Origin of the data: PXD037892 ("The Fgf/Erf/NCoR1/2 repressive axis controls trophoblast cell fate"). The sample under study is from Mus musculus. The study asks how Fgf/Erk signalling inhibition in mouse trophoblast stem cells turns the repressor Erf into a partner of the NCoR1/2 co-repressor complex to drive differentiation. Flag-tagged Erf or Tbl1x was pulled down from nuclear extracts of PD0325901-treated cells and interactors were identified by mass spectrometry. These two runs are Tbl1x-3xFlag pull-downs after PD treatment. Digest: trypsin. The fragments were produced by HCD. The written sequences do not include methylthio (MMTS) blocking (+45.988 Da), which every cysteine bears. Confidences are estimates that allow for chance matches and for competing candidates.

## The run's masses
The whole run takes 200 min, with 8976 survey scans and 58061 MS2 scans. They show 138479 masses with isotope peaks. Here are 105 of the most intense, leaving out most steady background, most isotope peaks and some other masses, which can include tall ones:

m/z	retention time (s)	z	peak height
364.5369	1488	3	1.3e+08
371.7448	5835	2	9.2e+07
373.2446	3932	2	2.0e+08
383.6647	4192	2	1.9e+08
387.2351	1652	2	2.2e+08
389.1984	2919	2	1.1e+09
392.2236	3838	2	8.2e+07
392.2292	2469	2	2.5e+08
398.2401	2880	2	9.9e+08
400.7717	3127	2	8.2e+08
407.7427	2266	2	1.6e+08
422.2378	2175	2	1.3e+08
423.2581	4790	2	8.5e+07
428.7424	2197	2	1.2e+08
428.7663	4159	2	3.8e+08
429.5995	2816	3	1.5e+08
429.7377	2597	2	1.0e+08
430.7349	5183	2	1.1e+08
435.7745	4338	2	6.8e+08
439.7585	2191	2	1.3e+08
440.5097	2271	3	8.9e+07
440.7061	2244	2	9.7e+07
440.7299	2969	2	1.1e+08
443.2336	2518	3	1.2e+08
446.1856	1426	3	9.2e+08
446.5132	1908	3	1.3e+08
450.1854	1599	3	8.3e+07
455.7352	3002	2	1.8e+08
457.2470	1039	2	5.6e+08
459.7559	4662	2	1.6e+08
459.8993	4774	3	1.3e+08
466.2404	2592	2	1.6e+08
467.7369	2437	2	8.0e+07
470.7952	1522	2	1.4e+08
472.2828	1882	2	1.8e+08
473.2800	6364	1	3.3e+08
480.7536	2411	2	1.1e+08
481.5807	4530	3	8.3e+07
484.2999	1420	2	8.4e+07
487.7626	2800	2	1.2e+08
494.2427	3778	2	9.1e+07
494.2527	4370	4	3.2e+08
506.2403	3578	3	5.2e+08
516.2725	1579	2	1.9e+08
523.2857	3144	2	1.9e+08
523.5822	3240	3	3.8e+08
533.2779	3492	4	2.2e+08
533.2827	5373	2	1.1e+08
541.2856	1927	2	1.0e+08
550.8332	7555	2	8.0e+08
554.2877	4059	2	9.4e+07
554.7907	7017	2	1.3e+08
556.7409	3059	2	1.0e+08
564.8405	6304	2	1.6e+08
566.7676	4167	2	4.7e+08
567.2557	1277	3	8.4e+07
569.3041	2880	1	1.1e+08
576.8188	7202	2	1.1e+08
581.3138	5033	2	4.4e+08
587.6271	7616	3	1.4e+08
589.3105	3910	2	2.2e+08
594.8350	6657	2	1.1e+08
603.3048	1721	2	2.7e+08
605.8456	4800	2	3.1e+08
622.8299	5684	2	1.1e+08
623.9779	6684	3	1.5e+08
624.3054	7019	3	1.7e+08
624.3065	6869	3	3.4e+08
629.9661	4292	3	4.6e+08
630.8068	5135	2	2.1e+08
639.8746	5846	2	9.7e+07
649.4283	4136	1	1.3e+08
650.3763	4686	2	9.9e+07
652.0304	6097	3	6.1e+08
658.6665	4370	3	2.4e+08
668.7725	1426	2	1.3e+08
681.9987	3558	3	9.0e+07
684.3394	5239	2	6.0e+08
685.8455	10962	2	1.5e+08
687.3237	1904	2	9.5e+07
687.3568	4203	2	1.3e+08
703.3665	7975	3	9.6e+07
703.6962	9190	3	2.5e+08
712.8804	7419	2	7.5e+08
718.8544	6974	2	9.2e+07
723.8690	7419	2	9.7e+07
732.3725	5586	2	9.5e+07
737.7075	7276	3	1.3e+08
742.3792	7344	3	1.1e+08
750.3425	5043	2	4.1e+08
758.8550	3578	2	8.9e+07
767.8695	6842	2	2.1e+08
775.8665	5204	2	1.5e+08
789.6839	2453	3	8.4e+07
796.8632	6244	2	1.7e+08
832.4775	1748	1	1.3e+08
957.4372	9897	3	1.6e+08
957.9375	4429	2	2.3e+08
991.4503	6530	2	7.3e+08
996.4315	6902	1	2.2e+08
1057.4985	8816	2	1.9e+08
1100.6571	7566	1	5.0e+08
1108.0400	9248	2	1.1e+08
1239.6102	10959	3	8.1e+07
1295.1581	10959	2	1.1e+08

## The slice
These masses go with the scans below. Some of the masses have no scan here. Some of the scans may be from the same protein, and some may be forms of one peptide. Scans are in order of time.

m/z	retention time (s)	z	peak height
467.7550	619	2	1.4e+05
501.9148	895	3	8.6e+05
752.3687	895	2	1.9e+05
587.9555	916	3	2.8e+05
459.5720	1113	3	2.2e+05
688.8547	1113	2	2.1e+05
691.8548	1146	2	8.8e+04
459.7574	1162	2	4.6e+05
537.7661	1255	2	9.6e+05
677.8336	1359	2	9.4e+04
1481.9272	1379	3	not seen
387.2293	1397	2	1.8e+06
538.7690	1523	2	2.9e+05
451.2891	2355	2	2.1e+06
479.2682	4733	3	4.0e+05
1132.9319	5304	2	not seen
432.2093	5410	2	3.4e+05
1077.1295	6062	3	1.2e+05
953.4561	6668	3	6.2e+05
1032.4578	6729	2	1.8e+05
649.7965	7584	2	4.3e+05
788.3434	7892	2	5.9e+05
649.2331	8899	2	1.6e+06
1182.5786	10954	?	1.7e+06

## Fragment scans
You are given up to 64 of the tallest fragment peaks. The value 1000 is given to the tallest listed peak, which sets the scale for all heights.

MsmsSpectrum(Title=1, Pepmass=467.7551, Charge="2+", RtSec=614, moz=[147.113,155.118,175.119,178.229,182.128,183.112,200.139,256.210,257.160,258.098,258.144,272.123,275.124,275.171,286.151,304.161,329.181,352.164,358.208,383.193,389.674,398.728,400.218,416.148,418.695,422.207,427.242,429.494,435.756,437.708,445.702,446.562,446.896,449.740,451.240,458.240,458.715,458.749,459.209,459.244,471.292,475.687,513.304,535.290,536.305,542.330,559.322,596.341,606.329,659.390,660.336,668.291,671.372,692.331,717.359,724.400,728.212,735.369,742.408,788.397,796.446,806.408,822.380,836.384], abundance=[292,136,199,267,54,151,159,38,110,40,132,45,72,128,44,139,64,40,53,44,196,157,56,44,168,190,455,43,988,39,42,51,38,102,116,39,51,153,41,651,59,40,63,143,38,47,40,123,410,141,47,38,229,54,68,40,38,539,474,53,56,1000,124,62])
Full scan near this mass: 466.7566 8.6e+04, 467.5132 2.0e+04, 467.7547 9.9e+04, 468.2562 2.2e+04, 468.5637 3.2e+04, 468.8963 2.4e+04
Top hit: KAEALM[Oxidation]QK
Confidence: 99%
Peak labels: y(1) at 147.113; y(2) at 275.171; y(3) at 422.207; y(4) at 535.290; y(5) at 606.329; y(6) at 735.369; y(7) at 806.408; b(2) at 200.139; b(3) at 329.181; b(4) at 400.218; b(5) at 513.304; b(6) at 660.336; b(7) at 788.397; y(2)-H2O at 257.160; y(2)-NH3 at 258.144; y(3)-CH4SO at 358.208; y(4)-CH4SO at 471.292; y(5)-CH4SO at 542.330; y(6)-CH4SO at 671.372; y(6)-H2O at 717.359; y(7)-CH4SO at 742.408; b(2)-H2O at 182.128; b(2)-NH3 at 183.112; b(4)-NH3 at 383.193; b(6)-CH4SO at 596.341; b(7)-CH4SO at 724.400; prec-CH4SO(2+) at 435.756; prec-H2O(2+) at 458.749; prec-NH3(2+) at 459.244; int(AEA) at 272.123

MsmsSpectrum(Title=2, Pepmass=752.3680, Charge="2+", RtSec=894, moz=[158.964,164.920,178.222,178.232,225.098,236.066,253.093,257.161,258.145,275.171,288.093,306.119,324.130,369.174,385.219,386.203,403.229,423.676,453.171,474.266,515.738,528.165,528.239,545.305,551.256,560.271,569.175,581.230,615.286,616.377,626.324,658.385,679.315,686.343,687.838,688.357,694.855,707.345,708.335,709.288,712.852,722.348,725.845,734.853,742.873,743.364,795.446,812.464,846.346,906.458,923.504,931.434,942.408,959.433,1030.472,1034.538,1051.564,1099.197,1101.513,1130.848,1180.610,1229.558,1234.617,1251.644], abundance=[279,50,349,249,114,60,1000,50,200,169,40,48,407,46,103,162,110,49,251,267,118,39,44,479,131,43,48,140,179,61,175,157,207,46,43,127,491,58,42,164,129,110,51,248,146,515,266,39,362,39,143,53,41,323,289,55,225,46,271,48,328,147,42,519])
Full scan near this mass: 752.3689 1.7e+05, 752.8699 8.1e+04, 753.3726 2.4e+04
Top hit: DHAEQQHIAAQQK
Confidence: 99%
Peak labels: y(2) at 275.171; y(3) at 403.229; y(4) at 474.266; y(5) at 545.305; y(6) at 658.385; y(7) at 795.446; y(8) at 923.504; y(9) at 1051.564; y(10) at 1180.610; y(11) at 1251.644; y(11)(2+) at 626.324; y(12)(2+) at 694.855; b(2) at 253.093; b(3) at 324.130; b(4) at 453.171; b(5) at 581.230; b(6) at 709.288; b(7) at 846.346; b(7)(2+) at 423.676; b(8) at 959.433; b(9) at 1030.472; b(9)(2+) at 515.738; b(10) at 1101.513; b(10)(2+) at 551.256; b(11) at 1229.558; b(11)(2+) at 615.286; b(12)(2+) at 679.315; y(2)-H2O at 257.161; y(2)-NH3 at 258.145; y(3)-H2O at 385.219; y(3)-NH3 at 386.203; y(9)-NH3 at 1034.538; y(11)-NH3 at 1234.617; y(12)-NH3(2+) at 686.343; b(3)-H2O at 306.119; b(8)-NH3 at 942.408; a(2) at 225.098; a(8) at 931.434; prec-H2O(2+) at 743.364

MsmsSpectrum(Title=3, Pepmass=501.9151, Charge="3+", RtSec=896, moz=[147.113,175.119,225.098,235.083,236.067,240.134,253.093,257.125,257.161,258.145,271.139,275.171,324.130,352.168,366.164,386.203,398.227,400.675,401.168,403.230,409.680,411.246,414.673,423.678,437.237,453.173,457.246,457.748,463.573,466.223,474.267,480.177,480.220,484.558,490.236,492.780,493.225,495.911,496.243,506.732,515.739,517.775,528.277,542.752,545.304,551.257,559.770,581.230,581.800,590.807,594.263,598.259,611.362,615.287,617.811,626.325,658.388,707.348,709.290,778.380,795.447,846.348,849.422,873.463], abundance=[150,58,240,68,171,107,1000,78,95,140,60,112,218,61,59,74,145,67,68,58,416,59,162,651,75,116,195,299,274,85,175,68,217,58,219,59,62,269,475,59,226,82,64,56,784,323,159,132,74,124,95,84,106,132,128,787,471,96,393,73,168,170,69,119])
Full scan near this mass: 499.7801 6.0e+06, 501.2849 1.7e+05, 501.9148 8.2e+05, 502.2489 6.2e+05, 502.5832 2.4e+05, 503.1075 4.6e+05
The same neutral mass as scan 2, at another charge and at about the same time. The peaks in common include scan 2's b(11)(2+), y(2), y(3), y(4), y(5), y(6), y(7) and y(11)(2+).
Top hit: DHAEQQHIAAQQK
Confidence: 99%
Peak labels: y(1) at 147.113; y(2) at 275.171; y(3) at 403.230; y(4) at 474.267; y(5) at 545.304; y(6) at 658.388; y(7) at 795.447; y(7)(2+) at 398.227; y(10)(2+) at 590.807; y(11)(2+) at 626.325; y(12)(3+) at 463.573; b(2) at 253.093; b(3) at 324.130; b(4) at 453.173; b(5) at 581.230; b(6) at 709.290; b(7) at 846.348; b(7)(2+) at 423.678; b(8)(2+) at 480.220; b(9)(2+) at 515.739; b(10)(2+) at 551.257; b(11)(2+) at 615.287; y(2)-H2O at 257.161; y(2)-NH3 at 258.145; y(3)-NH3 at 386.203; y(4)-NH3 at 457.246; y(5)-NH3 at 528.277; y(9)-NH3(2+) at 517.775; y(10)-H2O(2+) at 581.800; y(11)-NH3(2+) at 617.811; b(2)-H2O at 235.083; b(7)-H2O(2+) at 414.673; b(9)-H2O(2+) at 506.732; a(2) at 225.098; prec-H2O(3+) at 495.911; prec-NH3(3+) at 496.243; int(QQ) at 257.125; int(AAQ) at 271.139

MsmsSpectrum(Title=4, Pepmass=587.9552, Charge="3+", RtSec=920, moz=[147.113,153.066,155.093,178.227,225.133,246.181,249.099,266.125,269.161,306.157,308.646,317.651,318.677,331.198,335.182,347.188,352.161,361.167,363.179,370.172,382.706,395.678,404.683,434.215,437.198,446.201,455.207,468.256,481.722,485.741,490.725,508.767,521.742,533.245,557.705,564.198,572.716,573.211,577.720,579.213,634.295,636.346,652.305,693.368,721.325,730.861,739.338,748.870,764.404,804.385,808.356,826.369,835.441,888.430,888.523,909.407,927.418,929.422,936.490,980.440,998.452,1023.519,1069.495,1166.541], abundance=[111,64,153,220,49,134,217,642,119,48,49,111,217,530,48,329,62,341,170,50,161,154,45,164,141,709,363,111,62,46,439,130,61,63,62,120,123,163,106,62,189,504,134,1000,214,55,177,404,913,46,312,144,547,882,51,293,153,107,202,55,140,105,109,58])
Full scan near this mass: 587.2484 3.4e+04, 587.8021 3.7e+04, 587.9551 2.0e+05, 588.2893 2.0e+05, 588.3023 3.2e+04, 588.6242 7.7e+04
Top hit: HQPTSTSSTAAGPAHPSK
Confidence: 99%
Peak labels: y(1) at 147.113; y(3) at 331.198; y(4) at 468.256; y(6) at 636.346; y(6)(2+) at 318.677; y(7) at 693.368; y(7)(2+) at 347.188; y(8) at 764.404; y(8)(2+) at 382.706; y(9) at 835.441; y(10) at 936.490; y(11) at 1023.519; y(16)(2+) at 748.870; b(2) at 266.125; b(3) at 363.179; b(6) at 652.305; b(7) at 739.338; b(7)(2+) at 370.172; b(8) at 826.369; b(9) at 927.418; b(10) at 998.452; b(11) at 1069.495; y(17)-NH3(2+) at 804.385; b(2)-NH3 at 249.099; b(5)-H2O at 533.245; b(6)-H2O at 634.295; b(6)-H2O(2+) at 317.651; b(7)-H2O at 721.325; b(7)-H2O(2+) at 361.167; b(8)-H2O at 808.356; b(8)-H2O(2+) at 404.683; b(9)-H2O at 909.407; b(9)-H2O(2+) at 455.207; b(10)-H2O at 980.440; b(10)-H2O(2+) at 490.725; a(3) at 335.182; int(PAH) at 306.157

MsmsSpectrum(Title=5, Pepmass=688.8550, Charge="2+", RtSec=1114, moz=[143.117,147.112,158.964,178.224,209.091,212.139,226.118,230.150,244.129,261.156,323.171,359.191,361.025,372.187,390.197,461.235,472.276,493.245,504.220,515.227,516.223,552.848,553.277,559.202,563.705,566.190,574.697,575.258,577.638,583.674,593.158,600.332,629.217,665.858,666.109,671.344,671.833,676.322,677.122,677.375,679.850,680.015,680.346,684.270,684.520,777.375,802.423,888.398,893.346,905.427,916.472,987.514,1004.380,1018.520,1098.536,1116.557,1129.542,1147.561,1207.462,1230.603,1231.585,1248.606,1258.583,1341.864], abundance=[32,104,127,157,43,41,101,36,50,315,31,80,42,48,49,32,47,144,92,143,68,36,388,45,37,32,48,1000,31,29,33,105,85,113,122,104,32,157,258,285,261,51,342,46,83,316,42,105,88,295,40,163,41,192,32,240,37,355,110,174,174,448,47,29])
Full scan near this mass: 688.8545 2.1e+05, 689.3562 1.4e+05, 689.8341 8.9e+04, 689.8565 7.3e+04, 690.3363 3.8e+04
Top hit: KTELQTTNAENK
Confidence: 99%
Peak labels: y(1) at 147.112; y(2) at 261.156; y(3) at 390.197; y(4) at 461.235; y(6) at 676.322; y(7) at 777.375; y(8) at 905.427; y(9) at 1018.520; y(10) at 1147.561; y(11) at 1248.606; b(2) at 230.150; b(3) at 359.191; b(4) at 472.276; b(5) at 600.332; b(7) at 802.423; b(8) at 916.472; b(9) at 987.514; b(10) at 1116.557; b(11) at 1230.603; y(2)-NH3 at 244.129; y(3)-H2O at 372.187; y(8)-NH3 at 888.398; y(10)-H2O at 1129.542; y(11)-NH3 at 1231.585; b(2)-H2O at 212.139; b(10)-H2O at 1098.536; prec-H2O(2+) at 679.850; prec-NH3(2+) at 680.346

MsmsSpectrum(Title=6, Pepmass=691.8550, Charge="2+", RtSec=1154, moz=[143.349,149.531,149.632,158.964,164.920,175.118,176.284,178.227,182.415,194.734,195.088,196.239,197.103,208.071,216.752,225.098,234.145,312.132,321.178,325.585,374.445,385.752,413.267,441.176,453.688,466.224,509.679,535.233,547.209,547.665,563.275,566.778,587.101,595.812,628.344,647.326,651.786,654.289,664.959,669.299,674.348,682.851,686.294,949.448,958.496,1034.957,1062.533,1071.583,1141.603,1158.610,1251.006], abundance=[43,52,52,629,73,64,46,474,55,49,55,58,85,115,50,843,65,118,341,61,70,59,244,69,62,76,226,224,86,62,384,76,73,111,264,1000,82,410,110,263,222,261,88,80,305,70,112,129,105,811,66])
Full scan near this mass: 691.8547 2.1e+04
Top hit: SHSLSQHTAISSK
Confidence: 99%
Peak labels: y(2) at 234.145; y(3) at 321.178; y(9) at 958.496; y(10) at 1071.583; y(11) at 1158.610; b(2) at 225.098; b(3) at 312.132; b(9) at 949.448; b(10) at 1062.533; b(9)-H2O(2+) at 466.224; b(11)-NH3(2+) at 566.778; a(2) at 197.103; prec-H2O(2+) at 682.851

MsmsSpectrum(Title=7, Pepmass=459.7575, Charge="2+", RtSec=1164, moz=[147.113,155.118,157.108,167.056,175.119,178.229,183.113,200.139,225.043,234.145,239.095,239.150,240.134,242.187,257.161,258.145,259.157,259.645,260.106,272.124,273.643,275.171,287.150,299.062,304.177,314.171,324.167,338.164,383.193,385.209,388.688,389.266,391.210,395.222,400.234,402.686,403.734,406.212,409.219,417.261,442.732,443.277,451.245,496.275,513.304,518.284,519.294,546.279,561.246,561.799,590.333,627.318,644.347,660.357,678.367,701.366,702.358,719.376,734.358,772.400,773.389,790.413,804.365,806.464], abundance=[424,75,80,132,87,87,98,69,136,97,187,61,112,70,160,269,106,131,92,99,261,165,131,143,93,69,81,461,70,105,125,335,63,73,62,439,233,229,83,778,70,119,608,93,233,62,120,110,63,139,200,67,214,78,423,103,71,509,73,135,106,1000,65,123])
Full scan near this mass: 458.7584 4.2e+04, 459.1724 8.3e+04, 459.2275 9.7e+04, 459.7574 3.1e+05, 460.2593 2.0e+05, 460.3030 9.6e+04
Compared with scan 1, this peptide measures about 16.00 Da lighter. Recurring here: scan 1's b(2), b(5), y(1) and y(2). Shifted by that mass: that scan's b(6) to 644.347, b(7) to 772.400, y(3) to 406.212, y(4) to 519.294, y(5) to 590.333.
Top hit: KAEALMQK
Confidence: 99%
Peak labels: y(1) at 147.113; y(2) at 275.171; y(3) at 406.212; y(4) at 519.294; y(5) at 590.333; y(6) at 719.376; y(7) at 790.413; b(2) at 200.139; b(5) at 513.304; b(6) at 644.347; b(7) at 772.400; y(2)-H2O at 257.161; y(2)-NH3 at 258.145; y(6)-H2O at 701.366; y(7)-NH3 at 773.389; b(2)-NH3 at 183.113; b(4)-NH3 at 383.193; b(5)-NH3 at 496.275; b(6)-NH3 at 627.318; prec-NH3(2+) at 451.245; int(MQ) at 260.106; int(AEA) at 272.124; int(EAL) at 314.171; int(AEAL) at 385.209

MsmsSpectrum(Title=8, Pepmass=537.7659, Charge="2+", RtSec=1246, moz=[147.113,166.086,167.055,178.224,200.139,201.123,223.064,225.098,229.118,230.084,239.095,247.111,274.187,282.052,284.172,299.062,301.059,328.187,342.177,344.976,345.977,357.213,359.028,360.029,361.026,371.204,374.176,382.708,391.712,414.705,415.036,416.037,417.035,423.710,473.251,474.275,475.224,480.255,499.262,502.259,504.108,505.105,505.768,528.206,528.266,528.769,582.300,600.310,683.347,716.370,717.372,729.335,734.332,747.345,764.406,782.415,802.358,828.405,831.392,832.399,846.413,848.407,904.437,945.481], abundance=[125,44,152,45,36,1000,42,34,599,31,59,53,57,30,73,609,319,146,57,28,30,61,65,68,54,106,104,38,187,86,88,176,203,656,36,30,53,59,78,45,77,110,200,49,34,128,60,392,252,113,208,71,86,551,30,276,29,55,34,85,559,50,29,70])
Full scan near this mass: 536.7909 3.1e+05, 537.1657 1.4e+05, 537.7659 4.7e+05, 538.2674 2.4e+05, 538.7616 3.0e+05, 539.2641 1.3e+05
Top hit: DIVM[Oxidation]TQSHK
Confidence: 99%
Peak labels: y(1) at 147.113; y(2) at 284.172; y(3) at 371.204; y(4) at 499.262; y(5) at 600.310; y(6) at 747.345; y(6)(2+) at 374.176; y(7) at 846.413; y(7)(2+) at 423.710; y(8)(2+) at 480.255; b(2) at 229.118; b(3) at 328.187; b(4) at 475.224; y(5)-H2O at 582.300; y(6)-CH4SO at 683.347; y(6)-H2O at 729.335; y(6)-CH4SO(2+) at 342.177; y(7)-CH4SO at 782.415; y(7)-H2O at 828.405; y(7)-CH4SO(2+) at 391.712; y(7)-H2O(2+) at 414.705; a(2) at 201.123; prec-CH4SO(2+) at 505.768; int(SH) at 225.098; int(VM[Oxidation]) at 247.111

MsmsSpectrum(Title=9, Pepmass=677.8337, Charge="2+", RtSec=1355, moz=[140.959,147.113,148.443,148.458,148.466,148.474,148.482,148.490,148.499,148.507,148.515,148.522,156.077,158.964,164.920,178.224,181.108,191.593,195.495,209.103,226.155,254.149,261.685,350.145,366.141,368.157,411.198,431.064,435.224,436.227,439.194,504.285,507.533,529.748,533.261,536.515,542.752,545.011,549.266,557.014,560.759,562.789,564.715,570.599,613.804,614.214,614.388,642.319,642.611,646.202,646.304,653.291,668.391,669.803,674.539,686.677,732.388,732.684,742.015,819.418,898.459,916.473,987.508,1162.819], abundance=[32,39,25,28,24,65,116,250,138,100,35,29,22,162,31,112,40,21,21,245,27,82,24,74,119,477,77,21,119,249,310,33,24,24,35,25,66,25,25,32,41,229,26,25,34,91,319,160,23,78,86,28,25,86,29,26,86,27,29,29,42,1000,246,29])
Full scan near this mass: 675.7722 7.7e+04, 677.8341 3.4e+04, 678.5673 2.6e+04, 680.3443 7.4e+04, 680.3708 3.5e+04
Top hit: TEHAPSPSSGGTVK
Confidence: 90%
Peak labels: y(1) at 147.113; y(8) at 732.388; y(9) at 819.418; y(10) at 916.473; y(11) at 987.508; y(12)(2+) at 562.789; b(3) at 368.157; b(4) at 439.194; y(10)-H2O at 898.459; b(3)-H2O at 350.145; a(4) at 411.198; int(HA-CO) at 181.108; int(HA) at 209.103

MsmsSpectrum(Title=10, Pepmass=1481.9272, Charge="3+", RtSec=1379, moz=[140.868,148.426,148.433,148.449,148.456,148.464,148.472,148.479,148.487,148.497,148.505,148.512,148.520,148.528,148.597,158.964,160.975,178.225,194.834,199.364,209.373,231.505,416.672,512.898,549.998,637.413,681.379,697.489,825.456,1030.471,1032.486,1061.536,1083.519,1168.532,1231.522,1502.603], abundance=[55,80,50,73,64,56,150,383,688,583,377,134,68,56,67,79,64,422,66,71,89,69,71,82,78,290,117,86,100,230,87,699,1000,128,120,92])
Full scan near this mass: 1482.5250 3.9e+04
Top hit: none found

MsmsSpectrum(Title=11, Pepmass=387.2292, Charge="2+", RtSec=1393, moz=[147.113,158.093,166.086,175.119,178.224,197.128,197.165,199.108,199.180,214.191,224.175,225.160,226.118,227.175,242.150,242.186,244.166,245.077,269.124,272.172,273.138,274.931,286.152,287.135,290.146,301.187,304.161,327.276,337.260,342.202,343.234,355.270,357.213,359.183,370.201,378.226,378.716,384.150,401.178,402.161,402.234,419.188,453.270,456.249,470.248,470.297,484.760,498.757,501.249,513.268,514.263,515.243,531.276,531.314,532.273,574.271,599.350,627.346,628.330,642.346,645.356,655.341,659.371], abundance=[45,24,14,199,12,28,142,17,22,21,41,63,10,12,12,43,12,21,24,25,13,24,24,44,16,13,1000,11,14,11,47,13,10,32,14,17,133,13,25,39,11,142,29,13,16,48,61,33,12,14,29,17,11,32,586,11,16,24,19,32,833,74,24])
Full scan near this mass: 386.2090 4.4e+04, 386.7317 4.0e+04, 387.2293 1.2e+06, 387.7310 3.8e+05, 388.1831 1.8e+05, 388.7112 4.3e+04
Top hit: AVSVIER
Confidence: 50%
Competing matches: something unlisted [50%]
Peak labels: y(1) at 175.119; y(2) at 304.161; b(4) at 357.213; b(5) at 470.297; y(1)-NH3 at 158.093; y(2)-H2O at 286.152; y(2)-NH3 at 287.135; prec-H2O(2+) at 378.226; prec-NH3(2+) at 378.716; int(VIE) at 342.202

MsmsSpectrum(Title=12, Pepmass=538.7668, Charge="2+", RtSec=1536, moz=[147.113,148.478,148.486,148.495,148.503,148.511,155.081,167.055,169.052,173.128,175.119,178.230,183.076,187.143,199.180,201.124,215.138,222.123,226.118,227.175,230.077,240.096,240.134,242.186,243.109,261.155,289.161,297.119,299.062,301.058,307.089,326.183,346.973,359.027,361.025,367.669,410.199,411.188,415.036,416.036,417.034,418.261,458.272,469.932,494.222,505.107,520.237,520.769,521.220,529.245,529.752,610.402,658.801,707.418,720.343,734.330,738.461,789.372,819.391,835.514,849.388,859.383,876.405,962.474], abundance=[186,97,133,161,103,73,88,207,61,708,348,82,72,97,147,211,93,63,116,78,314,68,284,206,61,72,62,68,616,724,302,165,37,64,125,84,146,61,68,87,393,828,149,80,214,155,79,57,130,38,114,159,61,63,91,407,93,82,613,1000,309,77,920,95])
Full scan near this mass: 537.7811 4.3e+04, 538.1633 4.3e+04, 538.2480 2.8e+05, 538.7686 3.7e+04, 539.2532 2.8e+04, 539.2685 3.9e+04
Top hit: no confident match

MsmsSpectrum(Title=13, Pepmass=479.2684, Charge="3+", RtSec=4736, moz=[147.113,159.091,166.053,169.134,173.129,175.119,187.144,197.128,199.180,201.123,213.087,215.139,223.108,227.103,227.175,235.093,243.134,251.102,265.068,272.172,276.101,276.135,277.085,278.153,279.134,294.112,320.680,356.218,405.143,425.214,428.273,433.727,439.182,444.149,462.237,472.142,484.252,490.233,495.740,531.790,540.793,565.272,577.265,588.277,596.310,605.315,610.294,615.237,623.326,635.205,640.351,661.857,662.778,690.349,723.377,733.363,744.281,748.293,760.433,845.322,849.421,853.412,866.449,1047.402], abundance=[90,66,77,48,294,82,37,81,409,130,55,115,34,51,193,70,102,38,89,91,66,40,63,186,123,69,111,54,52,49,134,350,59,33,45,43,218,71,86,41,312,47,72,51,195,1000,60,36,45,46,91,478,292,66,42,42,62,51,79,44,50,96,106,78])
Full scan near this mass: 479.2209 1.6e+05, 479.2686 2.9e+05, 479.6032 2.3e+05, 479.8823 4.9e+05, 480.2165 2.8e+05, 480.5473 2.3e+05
Top hit: ILELTPEPDRPR
Confidence: 99%
Peak labels: y(1) at 175.119; y(2) at 272.172; y(3) at 428.273; y(5) at 640.351; y(5)(2+) at 320.680; y(7) at 866.449; y(7)(2+) at 433.727; y(8)(2+) at 484.252; y(9)(2+) at 540.793; y(10)(2+) at 605.315; y(11)(2+) at 661.857; b(2) at 227.175; b(3) at 356.218; y(5)-NH3 at 623.326; y(7)-NH3 at 849.421; y(7)-NH3(2+) at 425.214; y(9)-H2O(2+) at 531.790; y(10)-H2O(2+) at 596.310; a(2) at 199.180; int(LT-CO) at 187.144; int(LT-H2O) at 197.128; int(PD) at 213.087; int(LT) at 215.139; int(PE) at 227.103; int(LE) at 243.134; int(PEPD) at 439.182
Probable second peptide in the scan: ICANHYISPDMK, charge 3, m/z 479.88; its peaks: y(1) at 147.113; y(2) at 278.153; y(4) at 490.233; y(5) at 577.265; y(6) at 690.349; b(6) at 748.293; y(7) at 853.412

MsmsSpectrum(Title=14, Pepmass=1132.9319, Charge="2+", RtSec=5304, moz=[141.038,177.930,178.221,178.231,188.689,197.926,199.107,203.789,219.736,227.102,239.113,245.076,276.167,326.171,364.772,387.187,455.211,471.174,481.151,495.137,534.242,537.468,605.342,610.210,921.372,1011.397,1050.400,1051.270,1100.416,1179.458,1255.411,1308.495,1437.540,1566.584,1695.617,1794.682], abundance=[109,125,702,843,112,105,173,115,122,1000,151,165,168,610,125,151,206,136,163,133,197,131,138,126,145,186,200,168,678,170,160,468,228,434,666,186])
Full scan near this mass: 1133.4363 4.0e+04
Top hit: DEPEVEEEEEEEEEEEEK
Confidence: 99%
Peak labels: y(4) at 534.242; y(7) at 921.372; y(8) at 1050.400; y(9) at 1179.458; y(10) at 1308.495; y(11) at 1437.540; y(12) at 1566.584; y(13) at 1695.617; y(14) at 1794.682; b(2) at 245.076; b(4) at 471.174; y(3)-H2O at 387.187; int(PEV) at 326.171; int(EPEV) at 455.211

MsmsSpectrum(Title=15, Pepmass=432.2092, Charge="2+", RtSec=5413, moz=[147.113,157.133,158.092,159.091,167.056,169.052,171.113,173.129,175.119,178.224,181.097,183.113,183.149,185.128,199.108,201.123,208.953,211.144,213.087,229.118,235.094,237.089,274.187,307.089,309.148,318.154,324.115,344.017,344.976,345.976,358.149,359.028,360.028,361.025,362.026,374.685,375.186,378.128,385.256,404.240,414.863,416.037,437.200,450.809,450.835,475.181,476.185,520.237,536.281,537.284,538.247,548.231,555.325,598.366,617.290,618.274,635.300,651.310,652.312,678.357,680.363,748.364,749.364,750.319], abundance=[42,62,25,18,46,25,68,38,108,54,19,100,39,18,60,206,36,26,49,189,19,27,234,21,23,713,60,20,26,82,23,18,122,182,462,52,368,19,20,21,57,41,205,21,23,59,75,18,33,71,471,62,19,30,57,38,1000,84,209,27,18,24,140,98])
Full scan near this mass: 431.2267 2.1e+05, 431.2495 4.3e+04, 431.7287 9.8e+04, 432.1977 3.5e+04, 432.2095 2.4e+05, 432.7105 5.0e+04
Top hit: IDPTLCR
Confidence: 99%
Peak labels: y(1) at 175.119; y(2) at 324.115; y(3) at 437.200; y(4) at 538.247; y(5) at 635.300; y(5)(2+) at 318.154; b(2) at 229.118; y(1)-NH3 at 158.092; y(2)-NH3 at 307.089; y(4)-H2O at 520.237; y(5)-H2O at 617.290; y(5)-NH3 at 618.274; y(5)-H2O(2+) at 309.148; a(2) at 201.123; int(PT-CO) at 171.113; int(PT-H2O) at 181.097; int(PT) at 199.108; int(DP) at 213.087

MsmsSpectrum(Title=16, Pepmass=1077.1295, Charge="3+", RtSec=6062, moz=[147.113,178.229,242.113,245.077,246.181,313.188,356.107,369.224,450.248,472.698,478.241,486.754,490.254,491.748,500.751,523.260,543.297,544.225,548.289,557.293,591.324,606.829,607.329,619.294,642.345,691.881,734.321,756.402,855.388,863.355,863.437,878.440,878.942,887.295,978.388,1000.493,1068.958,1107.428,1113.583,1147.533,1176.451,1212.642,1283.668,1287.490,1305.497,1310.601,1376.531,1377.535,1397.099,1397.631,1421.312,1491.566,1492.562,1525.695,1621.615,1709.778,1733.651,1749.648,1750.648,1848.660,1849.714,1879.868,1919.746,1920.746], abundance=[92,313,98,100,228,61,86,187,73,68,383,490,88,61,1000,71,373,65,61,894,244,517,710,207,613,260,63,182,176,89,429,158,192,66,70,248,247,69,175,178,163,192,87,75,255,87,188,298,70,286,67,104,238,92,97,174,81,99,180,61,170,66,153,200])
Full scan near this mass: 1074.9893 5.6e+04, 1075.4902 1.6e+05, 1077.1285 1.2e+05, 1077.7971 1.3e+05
Top hit: no confident match

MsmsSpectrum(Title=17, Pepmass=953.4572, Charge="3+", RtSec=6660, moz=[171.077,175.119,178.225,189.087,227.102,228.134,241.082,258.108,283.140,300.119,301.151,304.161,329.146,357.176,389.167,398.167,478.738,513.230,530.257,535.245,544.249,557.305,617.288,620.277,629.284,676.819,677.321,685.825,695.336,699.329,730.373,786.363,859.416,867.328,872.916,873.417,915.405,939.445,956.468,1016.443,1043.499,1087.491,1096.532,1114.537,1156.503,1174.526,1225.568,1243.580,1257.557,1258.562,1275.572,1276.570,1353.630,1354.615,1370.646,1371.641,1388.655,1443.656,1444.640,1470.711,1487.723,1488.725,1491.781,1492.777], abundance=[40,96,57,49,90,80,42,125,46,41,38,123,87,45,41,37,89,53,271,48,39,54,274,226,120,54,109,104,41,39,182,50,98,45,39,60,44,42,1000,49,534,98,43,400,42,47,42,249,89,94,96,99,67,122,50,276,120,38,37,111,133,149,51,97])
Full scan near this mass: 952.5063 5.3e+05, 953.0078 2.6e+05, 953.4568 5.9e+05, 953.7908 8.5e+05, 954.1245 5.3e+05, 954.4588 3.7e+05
Top hit: TSEAGPDKETASTLVQEASPELSPEER
Confidence: 99%
Peak labels: y(1) at 175.119; y(2) at 304.161; y(4) at 530.257; y(5) at 617.288; y(6) at 730.373; y(7) at 859.416; y(8) at 956.468; y(8)(2+) at 478.738; y(9) at 1043.499; y(10) at 1114.537; y(11) at 1243.580; y(12) at 1371.641; y(13) at 1470.711; b(2) at 189.087; b(4) at 389.167; b(8) at 786.363; b(9) at 915.405; b(11) at 1087.491; b(11)(2+) at 544.249; b(12) at 1174.526; b(13) at 1275.572; b(14) at 1388.655; b(15) at 1487.723; b(17)(2+) at 872.916; y(4)-NH3 at 513.230; y(6)-NH3(2+) at 357.176; y(8)-NH3 at 939.445; y(10)-H2O at 1096.532; y(11)-H2O at 1225.568; y(12)-H2O at 1353.630; y(12)-NH3 at 1354.615; y(12)-H2O(2+) at 677.321; b(2)-H2O at 171.077; b(3)-H2O at 300.119; b(11)-H2O(2+) at 535.245; b(12)-H2O at 1156.503; b(13)-H2O at 1257.557; b(13)-H2O(2+) at 629.284; b(14)-H2O at 1370.646; b(14)-H2O(2+) at 685.825; int(PE) at 227.102; int(VQ) at 228.134; int(QE) at 258.108; int(QEA) at 329.146; b(17)(2+) M+1 at 873.417; b(13)-H2O M+1 at 1258.562; b(13) M+1 at 1276.570; b(15) M+1 at 1488.725

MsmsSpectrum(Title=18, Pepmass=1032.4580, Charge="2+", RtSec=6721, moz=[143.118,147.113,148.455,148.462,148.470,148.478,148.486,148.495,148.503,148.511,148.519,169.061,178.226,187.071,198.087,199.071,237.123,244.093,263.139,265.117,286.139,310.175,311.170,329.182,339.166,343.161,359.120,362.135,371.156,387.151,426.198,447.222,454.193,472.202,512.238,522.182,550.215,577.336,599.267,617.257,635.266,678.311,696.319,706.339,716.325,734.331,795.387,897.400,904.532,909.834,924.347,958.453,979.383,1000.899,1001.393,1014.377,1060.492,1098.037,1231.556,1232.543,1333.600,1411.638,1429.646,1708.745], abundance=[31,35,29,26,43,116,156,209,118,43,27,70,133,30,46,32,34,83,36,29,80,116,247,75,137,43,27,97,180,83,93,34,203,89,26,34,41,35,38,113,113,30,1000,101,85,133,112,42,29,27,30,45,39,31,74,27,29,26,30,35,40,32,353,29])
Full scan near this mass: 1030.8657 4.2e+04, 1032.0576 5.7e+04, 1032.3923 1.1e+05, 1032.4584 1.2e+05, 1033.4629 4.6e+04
Top hit: EGGIDYPTGDTYVPSSDYK
Confidence: 99%
Peak labels: y(1) at 147.113; y(2) at 310.175; y(4) at 512.238; y(5) at 599.267; y(6) at 696.319; y(7) at 795.387; y(8) at 958.453; y(11) at 1231.556; y(13) at 1429.646; b(2) at 187.071; b(3) at 244.093; b(5) at 472.202; b(6) at 635.266; y(6)-H2O at 678.311; y(13)-H2O at 1411.638; b(2)-H2O at 169.061; b(4)-H2O at 339.166; b(5)-H2O at 454.193; b(6)-H2O at 617.257; int(TY-CO) at 237.123; int(YV) at 263.139; int(TY) at 265.117; int(GID) at 286.139; int(GGID) at 343.161; int(PTGD) at 371.156; int(PSSD) at 387.151; int(YVPS) at 447.222; int(PSSDY) at 550.215

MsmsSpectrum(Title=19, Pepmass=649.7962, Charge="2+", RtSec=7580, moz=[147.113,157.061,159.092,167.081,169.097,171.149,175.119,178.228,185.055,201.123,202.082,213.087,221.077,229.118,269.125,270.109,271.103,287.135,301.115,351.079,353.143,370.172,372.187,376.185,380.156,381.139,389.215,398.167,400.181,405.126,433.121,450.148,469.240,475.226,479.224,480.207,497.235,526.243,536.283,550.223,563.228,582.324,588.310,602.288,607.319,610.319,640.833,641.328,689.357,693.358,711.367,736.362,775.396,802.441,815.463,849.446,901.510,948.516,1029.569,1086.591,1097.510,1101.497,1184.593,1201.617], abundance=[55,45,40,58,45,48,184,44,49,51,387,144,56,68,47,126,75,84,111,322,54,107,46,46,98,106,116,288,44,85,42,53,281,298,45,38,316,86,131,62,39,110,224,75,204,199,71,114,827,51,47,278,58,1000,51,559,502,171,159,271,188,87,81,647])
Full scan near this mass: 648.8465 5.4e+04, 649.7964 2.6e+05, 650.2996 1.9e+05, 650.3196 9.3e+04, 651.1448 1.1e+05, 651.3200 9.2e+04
Top hit: SNCVLEAFGNAK
Confidence: 99%
Peak labels: y(1) at 147.113; y(4) at 389.215; y(5) at 536.283; y(6) at 607.319; y(7) at 736.362; y(8) at 849.446; y(9) at 948.516; y(10) at 1097.510; b(2) at 202.082; b(3) at 351.079; b(4) at 450.148; b(5) at 563.228; y(2)-NH3 at 201.123; y(4)-NH3 at 372.187; b(2)-NH3 at 185.055; b(4)-NH3 at 433.121

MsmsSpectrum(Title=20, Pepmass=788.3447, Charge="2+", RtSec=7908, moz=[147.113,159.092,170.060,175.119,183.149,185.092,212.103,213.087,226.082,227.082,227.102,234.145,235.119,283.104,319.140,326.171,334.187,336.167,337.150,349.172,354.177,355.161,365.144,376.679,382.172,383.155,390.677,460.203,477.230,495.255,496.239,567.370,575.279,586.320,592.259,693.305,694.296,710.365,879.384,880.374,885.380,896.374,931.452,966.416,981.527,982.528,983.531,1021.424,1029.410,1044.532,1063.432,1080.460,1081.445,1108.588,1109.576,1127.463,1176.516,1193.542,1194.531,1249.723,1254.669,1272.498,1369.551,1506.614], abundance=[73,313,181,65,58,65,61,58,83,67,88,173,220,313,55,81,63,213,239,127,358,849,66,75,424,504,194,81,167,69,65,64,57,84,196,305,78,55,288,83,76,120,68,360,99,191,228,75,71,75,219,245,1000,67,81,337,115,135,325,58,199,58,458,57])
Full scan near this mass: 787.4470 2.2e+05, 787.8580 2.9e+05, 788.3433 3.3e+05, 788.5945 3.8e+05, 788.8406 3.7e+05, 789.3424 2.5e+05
Top hit: no peptide assigned

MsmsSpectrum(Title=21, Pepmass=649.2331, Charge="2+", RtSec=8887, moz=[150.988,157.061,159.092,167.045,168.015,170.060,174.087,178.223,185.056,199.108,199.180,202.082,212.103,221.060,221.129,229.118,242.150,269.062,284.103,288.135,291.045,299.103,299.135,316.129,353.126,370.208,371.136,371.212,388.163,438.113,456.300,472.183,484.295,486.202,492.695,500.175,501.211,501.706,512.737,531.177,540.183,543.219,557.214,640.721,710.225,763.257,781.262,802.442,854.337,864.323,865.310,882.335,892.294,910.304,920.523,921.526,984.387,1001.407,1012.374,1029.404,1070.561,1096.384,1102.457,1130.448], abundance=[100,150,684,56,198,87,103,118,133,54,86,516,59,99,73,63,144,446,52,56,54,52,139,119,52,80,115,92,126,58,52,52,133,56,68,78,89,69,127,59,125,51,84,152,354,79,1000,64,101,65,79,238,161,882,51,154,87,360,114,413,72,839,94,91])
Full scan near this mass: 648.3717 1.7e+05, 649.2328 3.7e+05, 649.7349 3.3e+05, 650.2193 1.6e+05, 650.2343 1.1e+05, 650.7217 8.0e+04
Top hit: no reliable match

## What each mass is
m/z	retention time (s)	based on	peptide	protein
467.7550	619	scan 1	KAEALM[Oxidation]QK	Chlsn
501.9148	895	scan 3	DHAEQQHIAAQQK	Inip
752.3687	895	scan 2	DHAEQQHIAAQQK	Inip
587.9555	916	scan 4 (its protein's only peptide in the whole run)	HQPTSTSSTAAGPAHPSK	Ep400 (rests on one peptide)
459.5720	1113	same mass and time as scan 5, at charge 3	KTELQTTNAENK	Slc4a1ap
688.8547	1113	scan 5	KTELQTTNAENK	Slc4a1ap
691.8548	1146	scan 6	SHSLSQHTAISSK	Nup153
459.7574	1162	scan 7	KAEALMQK	Chlsn
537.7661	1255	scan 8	DIVM[Oxidation]TQSHK	Igkv6-25
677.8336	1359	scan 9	TEHAPSPSSGGTVK	Cdk13
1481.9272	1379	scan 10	not assigned	-
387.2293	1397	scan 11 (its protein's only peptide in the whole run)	AVSVIER (only a guess)	IRG-type G domain-containing protein (Q3TLR6), if the peptide is right (rests on one peptide)
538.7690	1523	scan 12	not assigned	-
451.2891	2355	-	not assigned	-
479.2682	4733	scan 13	ILELTPEPDRPR	Cdk13
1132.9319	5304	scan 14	DEPEVEEEEEEEEEEEEK	Slc4a1ap
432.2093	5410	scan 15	IDPTLCR	Eif2s3x (or a close relative)
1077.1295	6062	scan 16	not assigned	-
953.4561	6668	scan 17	TSEAGPDKETASTLVQEASPELSPEER	Chlsn
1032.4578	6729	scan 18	EGGIDYPTGDTYVPSSDYK	Cdk13
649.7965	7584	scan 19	SNCVLEAFGNAK	Myo1d
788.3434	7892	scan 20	not assigned	-
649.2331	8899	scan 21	not assigned	-
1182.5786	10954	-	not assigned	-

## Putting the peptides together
- Scans 1, 7 and 17: 2 peptides of Cholesin (Chlsn, Q9CXL3). These scans cover residues 30-56 and 161-168 of its 195 residues.
- Scans 5 and 14: 2 peptides of Solute carrier family 4 (anion exchanger), member 1, adaptor protein (Slc4a1ap, E9PX68). These scans cover residues 534-545 and 589-606 of its 744 residues.
- Scans 9, 13 and 18: 3 peptides of Cyclin-dependent kinase 13 (Cdk13, Q69ZA1). These scans cover residues 521-534, 1241-1252 and 1317-1335 of its 1511 residues.